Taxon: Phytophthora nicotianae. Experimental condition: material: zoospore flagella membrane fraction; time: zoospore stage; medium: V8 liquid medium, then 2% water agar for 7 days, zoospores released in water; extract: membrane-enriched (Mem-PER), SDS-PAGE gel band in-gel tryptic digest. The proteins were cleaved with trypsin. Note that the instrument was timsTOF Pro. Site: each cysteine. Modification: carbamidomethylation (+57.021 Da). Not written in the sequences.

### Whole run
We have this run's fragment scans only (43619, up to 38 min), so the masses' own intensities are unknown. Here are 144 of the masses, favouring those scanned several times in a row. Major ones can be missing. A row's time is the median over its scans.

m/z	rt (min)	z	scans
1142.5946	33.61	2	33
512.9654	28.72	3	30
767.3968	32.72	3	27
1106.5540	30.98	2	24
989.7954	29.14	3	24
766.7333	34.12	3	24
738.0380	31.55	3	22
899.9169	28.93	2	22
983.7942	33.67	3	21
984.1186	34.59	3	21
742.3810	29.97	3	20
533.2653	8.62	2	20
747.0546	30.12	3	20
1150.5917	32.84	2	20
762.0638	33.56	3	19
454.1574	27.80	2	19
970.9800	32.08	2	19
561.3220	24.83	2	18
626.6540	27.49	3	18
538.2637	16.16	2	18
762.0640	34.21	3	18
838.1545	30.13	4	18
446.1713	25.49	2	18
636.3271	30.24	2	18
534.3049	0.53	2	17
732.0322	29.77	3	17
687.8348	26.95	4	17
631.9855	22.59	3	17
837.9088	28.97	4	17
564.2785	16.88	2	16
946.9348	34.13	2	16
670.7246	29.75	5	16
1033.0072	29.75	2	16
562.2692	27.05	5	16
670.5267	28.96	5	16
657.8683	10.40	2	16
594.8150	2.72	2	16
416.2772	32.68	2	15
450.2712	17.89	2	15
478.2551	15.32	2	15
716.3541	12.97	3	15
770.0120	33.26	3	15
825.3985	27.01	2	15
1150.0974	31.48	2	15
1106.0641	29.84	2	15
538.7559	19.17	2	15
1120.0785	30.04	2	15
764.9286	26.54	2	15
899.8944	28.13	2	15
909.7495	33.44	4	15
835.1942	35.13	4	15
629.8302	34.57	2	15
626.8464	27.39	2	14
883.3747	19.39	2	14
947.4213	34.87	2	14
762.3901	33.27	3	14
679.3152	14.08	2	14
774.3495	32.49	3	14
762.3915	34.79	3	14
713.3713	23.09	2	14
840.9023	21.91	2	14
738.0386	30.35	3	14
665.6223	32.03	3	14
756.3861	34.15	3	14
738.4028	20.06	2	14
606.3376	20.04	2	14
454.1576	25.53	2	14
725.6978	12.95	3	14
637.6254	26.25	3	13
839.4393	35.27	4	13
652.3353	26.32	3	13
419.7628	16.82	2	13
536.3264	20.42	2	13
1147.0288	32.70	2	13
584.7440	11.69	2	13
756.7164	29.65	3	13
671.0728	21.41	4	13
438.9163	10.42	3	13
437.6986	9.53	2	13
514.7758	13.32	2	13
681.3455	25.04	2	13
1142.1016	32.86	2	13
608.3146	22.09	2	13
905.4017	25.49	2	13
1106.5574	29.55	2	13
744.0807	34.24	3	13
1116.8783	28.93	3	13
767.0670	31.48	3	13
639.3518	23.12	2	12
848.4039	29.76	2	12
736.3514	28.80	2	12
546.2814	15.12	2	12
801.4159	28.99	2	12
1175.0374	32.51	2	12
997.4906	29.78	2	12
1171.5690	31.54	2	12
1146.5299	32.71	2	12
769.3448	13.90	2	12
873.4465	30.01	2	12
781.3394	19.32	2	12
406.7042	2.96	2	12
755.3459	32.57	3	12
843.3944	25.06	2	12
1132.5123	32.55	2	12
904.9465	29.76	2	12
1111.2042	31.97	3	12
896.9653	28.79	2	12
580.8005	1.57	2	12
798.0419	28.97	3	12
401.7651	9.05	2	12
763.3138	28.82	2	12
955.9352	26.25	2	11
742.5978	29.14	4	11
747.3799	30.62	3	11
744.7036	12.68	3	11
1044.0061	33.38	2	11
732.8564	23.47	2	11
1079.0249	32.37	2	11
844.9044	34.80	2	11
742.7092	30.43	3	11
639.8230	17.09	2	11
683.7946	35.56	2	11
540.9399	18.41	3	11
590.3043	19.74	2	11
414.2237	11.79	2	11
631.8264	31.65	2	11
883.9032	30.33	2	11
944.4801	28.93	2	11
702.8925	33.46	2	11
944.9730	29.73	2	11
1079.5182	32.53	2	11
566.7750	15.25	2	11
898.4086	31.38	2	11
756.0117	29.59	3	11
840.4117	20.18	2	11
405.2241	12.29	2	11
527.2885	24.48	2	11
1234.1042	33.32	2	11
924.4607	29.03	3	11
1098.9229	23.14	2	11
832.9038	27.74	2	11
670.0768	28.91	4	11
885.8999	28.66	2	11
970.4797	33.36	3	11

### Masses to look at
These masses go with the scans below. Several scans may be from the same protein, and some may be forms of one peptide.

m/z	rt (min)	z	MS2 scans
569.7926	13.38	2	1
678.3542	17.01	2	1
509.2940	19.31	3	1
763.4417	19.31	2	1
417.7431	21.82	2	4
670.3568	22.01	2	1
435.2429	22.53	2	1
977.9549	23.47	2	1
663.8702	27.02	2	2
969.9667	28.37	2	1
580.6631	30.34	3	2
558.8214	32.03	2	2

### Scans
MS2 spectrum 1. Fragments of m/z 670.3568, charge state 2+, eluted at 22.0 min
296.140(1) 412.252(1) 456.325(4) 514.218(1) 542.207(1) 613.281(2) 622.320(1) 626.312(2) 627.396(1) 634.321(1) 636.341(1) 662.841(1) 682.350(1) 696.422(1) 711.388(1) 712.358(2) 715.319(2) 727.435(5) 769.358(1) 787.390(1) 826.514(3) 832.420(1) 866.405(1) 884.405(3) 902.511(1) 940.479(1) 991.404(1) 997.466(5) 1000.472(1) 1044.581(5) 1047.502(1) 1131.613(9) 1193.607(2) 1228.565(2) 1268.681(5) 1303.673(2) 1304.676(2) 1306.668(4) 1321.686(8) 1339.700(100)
Call: AHSSMVGVDLPVK
Match confidence: high, 99%
Other contenders: none
Peak annotations: y11 at 1131.613, b10 at 997.466, y12 at 1268.681, y10 at 1044.581, y7 at 727.435, y4 at 456.325, y8 at 826.514, b9 at 884.405, y12-NH3^2 at 626.312, b12 at 1193.607, b6 at 613.281, b5 at 514.218, b3 at 296.140, b8 at 769.358, b9-H2O at 866.405

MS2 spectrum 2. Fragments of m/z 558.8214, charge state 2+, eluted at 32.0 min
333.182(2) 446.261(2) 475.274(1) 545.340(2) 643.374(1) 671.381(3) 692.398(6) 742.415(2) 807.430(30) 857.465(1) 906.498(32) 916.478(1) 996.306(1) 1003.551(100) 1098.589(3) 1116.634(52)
Call: LPVDFVIADK
Match confidence: high, 99%
Other contenders: none
Peak annotations: y9 at 1003.551, prec at 1116.634, y8 at 906.498, y7 at 807.430, y6 at 692.398, b6 at 671.381, y4 at 446.261, y5 at 545.340, y3 at 333.182

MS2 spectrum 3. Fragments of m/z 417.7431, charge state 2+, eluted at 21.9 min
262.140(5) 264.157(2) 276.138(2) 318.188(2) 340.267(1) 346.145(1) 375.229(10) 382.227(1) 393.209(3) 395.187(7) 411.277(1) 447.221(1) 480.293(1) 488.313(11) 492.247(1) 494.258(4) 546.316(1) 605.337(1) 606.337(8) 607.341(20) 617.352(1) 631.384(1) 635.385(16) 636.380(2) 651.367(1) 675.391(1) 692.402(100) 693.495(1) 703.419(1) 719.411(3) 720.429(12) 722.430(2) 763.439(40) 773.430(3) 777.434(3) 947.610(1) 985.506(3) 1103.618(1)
Call: AAGFLLDK
Match confidence: high, 99%
Other contenders: none
Peak annotations: y6 at 692.402, y7 at 763.439, y5 at 635.385, y4 at 488.313, y3 at 375.229, y2 at 262.140, y5^2 at 318.188, internal-AGF at 276.138, y7^2 at 382.227

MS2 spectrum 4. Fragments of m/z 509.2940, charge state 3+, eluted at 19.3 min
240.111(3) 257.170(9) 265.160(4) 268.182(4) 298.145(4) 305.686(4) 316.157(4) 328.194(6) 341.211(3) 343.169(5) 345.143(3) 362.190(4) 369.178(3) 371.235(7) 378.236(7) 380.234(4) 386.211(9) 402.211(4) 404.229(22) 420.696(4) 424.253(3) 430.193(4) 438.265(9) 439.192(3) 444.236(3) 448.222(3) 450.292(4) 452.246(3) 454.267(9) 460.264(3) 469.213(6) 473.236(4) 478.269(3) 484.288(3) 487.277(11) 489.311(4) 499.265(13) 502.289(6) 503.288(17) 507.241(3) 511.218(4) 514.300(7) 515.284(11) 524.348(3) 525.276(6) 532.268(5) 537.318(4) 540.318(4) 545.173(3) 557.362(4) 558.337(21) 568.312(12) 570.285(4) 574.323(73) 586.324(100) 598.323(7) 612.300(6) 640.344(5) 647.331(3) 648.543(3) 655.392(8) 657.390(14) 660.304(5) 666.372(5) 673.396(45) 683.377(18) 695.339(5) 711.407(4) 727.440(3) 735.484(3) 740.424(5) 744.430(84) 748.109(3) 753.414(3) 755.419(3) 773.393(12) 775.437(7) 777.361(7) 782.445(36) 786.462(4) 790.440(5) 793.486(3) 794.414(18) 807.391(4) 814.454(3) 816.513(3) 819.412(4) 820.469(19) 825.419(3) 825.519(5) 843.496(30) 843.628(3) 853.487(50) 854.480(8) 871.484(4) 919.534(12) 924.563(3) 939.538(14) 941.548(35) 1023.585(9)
Call: AKDSLAPVAVAVEQK
Match confidence: high, 99%
Other contenders: none
Peak annotations: b6 at 586.324, y7 at 744.430, y5 at 574.323, b9 at 853.487, y6 at 673.396, b8 at 782.445, y8 at 843.496, b7 at 683.377, y4 at 503.288, b6-H2O at 568.312, b5 at 515.284, b11 at 1023.585, y3-H2O at 386.211, y6-H2O at 655.392, y6-H2O^2 at 328.194, b3-NH3 at 298.145

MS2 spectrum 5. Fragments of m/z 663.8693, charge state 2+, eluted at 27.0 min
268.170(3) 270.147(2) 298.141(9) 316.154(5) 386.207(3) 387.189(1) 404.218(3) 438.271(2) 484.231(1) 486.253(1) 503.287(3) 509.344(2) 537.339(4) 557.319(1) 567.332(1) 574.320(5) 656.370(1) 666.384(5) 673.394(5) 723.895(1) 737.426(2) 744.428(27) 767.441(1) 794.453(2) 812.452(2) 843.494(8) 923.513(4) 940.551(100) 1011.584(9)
Compared with scan 4, the neutral mass is about 199.14 Da lighter. Recurring here: scan 4's y4, y5, y6, y7 and y8. Shifted by that mass: scan 4's b5 to 316.154 (b3 here), b6 to 387.189 (b4 here), b7 to 484.231 (b5 here).
Call: DSLAPVAVAVEQK
Match confidence: high, 99%
Other contenders: none
Peak annotations: y9 at 940.551, y7 at 744.428, b3-H2O at 298.141, y10 at 1011.584, y8 at 843.494, y6 at 673.394, y5 at 574.320, b3 at 316.154, internal-PVAVAV at 537.339, b10 at 923.513, y4 at 503.287, y3-H2O at 386.207, y3 at 404.218, internal-PVAVA at 438.271, y4-NH3 at 486.253, b4 at 387.189, y6-NH3 at 656.370, b5 at 484.231

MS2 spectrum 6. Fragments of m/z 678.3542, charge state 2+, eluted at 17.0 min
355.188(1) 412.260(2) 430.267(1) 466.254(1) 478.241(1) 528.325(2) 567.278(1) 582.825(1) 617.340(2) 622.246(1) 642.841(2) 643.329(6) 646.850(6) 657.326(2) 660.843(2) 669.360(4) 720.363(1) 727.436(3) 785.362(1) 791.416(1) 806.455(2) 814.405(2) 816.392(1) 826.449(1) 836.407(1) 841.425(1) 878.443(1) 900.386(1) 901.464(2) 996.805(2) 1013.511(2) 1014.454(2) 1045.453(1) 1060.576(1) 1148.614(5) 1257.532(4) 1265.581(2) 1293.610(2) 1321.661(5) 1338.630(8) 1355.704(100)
Against scan 1, this peptide measures about 15.99 Da heavier. The peaks in common include that scan's y7. Shifted by that mass: scan 1's b8 to 785.362, b9 to 900.386, y10 to 1060.576.
Call: AHSSM[Oxidation]VGVDLPVK
Match confidence: fairly high, 90%
Other contenders: none
Peak annotations: prec at 1355.704, prec-H2O^2 at 669.360, y7 at 727.436, y12^2 at 642.841, b8 at 785.362, b9 at 900.386, y10 at 1060.576

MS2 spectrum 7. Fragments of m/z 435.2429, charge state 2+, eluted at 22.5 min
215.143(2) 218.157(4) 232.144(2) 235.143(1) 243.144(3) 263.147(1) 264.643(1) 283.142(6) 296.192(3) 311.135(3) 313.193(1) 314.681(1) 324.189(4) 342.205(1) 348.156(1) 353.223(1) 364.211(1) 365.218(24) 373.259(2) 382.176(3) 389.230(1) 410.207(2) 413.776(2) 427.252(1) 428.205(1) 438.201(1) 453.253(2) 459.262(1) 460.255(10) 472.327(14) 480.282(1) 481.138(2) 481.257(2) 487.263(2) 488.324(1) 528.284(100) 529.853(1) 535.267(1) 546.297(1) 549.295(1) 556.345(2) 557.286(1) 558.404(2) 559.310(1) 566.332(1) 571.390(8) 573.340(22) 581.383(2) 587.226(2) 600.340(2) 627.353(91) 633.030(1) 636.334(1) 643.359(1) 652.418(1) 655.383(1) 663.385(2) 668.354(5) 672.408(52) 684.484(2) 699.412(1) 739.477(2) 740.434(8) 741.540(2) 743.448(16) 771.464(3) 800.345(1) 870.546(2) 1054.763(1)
Call: ELVYFAK
Match confidence: fairly high, 85%
Other contenders: none
Peak annotations: y4 at 528.284, y5 at 627.353, y3 at 365.218, y6 at 740.434, b3-H2O at 324.189, internal-YFA at 382.176, b4-H2O at 487.263, a2 at 215.143, internal-VYF at 410.207, y4^2 at 264.643, b3 at 342.205

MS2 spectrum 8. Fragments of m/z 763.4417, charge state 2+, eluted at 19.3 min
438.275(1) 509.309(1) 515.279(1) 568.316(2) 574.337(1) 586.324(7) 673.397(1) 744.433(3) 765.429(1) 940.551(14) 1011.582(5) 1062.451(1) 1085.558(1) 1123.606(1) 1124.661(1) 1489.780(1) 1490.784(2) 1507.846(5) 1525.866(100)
Same neutral mass as scan 4, at another charge and at about the same time. The peaks in common include that scan's b5, b6, y6 and y7.
Call: AKDSLAPVAVAVEQK
Match confidence: fairly high, 90%
Other contenders: none
Peak annotations: prec at 1525.866, y9 at 940.551, b6 at 586.324, y10 at 1011.582, y7 at 744.433, b6-H2O at 568.316, b8-NH3 at 765.429, y6 at 673.397, internal-PVAVA at 438.275, b5 at 515.279, y11 at 1124.661

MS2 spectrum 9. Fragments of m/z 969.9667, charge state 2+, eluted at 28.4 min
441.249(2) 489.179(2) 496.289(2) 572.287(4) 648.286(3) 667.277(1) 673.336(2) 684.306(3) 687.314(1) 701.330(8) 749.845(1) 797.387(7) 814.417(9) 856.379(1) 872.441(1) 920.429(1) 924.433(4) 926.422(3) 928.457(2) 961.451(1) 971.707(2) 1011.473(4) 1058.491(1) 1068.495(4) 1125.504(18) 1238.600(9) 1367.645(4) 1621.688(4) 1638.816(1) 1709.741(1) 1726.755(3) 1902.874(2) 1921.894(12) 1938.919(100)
Call: VINNMEIGGSLYDEEGAK
Match confidence: high, 99%
Other contenders: none
Peak annotations: prec at 1938.919, y11 at 1125.504, y12 at 1238.600, b7 at 814.417, b6 at 701.330, b7-NH3 at 797.387, y13 at 1367.645, b5 at 572.287, y10 at 1068.495, y9 at 1011.473, y8 at 924.433, y16 at 1726.755, y6 at 648.286, b6-NH3 at 684.306, b9 at 928.457, a6 at 673.336, internal-NNME at 489.179, b4 at 441.249, prec-NH3^2 at 961.451, y17^2 at 920.429, y16-NH3 at 1709.741, y14^2 at 749.845

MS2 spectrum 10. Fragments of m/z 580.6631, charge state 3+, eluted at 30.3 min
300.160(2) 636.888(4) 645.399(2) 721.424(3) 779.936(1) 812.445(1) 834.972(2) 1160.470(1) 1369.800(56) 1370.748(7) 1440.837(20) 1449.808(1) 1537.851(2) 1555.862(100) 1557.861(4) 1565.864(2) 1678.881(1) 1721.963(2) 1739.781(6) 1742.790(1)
Call: ALDAPQRPFVSILGGAK
Match confidence: fairly high, 90%
Other contenders: none
Peak annotations: y15 at 1555.862, y13 at 1369.800, y14 at 1440.837, b3 at 300.160, y7 at 645.399, y16^2 at 834.972, y15-H2O at 1537.851

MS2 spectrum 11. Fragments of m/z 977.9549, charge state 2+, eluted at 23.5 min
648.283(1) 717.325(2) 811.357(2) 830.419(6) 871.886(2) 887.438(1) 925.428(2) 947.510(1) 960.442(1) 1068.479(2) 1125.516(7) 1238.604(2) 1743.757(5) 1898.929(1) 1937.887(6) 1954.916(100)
Compared with scan 9, this peptide measures about 15.98 Da heavier. Shared peaks include that scan's y6, y10, y11 and y12.
Call: VINNM[Oxidation]EIGGSLYDEEGAK
Match confidence: fairly high, 90%
Other contenders: none
Peak annotations: prec at 1954.916, y11 at 1125.516, b7 at 830.419, y7 at 811.357, y10 at 1068.479, y12 at 1238.604, b6 at 717.325, y16^2 at 871.886, b8 at 887.438, y6 at 648.283

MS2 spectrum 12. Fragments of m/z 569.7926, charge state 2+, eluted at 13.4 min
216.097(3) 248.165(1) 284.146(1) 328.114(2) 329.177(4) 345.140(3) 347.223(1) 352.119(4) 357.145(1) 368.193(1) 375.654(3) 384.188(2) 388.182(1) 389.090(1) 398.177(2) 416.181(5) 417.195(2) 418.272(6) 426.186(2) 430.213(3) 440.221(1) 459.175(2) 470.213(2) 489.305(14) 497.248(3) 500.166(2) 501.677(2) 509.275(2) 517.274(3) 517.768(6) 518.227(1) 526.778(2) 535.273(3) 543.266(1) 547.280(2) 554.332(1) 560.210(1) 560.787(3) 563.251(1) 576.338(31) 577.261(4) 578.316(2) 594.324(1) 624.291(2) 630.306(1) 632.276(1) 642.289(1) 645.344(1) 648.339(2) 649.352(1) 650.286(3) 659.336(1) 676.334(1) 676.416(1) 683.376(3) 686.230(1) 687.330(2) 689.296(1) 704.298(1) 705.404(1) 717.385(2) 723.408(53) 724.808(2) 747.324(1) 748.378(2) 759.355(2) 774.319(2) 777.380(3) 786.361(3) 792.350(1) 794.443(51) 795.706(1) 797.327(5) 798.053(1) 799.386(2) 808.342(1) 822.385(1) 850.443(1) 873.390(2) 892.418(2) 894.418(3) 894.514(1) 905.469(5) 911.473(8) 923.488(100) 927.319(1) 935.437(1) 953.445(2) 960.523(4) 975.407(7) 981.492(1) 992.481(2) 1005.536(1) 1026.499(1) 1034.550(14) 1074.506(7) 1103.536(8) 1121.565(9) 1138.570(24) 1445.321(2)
Call: SQEAFSAAVTK
Match confidence: high, 99%
Other contenders: none
Peak annotations: y9 at 923.488, y7 at 723.408, y8 at 794.443, y6 at 576.338, y5 at 489.305, y10-NH3^2 at 517.768, y4 at 418.272, y9-H2O at 905.469, b4 at 416.181, b2 at 216.097, prec-H2O^2 at 560.787, b3 at 345.140, y10-H2O^2 at 517.274, b6 at 650.286, b10 at 992.481, b3-NH3 at 328.114, b4-H2O at 398.177, b8 at 792.350, b5 at 563.251, y2 at 248.165, y3 at 347.223, a4 at 388.182, b7-NH3 at 704.298, y7-H2O at 705.404, b6-H2O at 632.276

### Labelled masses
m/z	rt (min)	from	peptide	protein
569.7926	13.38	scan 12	SQEAFSAAVTK	Phosphoglycerate kinase (W2GFK5)
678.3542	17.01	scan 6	AHSSM[Oxidation]VGVDLPVK	Phosphoglycerate kinase (W2GFK5)
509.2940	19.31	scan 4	AKDSLAPVAVAVEQK	Phosphoglycerate kinase (W2GFK5)
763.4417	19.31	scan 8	AKDSLAPVAVAVEQK	Phosphoglycerate kinase (W2GFK5)
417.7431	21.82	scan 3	AAGFLLDK	Phosphoglycerate kinase (W2GFK5)
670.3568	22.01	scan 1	AHSSMVGVDLPVK	Phosphoglycerate kinase (W2GFK5)
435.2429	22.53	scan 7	ELVYFAK	Phosphoglycerate kinase (W2GFK5)
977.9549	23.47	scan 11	VINNM[Oxidation]EIGGSLYDEEGAK	Phosphoglycerate kinase (W2GFK5)
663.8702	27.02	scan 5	DSLAPVAVAVEQK	Phosphoglycerate kinase (W2GFK5)
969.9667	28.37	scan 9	VINNMEIGGSLYDEEGAK	Phosphoglycerate kinase (W2GFK5)
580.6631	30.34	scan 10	ALDAPQRPFVSILGGAK	Phosphoglycerate kinase (W2GFK5)
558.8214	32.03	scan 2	LPVDFVIADK	Phosphoglycerate kinase (W2GFK5)

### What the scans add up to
- Scans 1, 2, 3, 4, 5, 6, 7, 8, 9, 10, 11 and 12: 9 peptides of Phosphoglycerate kinase (AM587_10005329, W2GFK5). These scans cover residues 71-85, 169-213, 244-261, 279-288 and 317-327 of its 414 residues.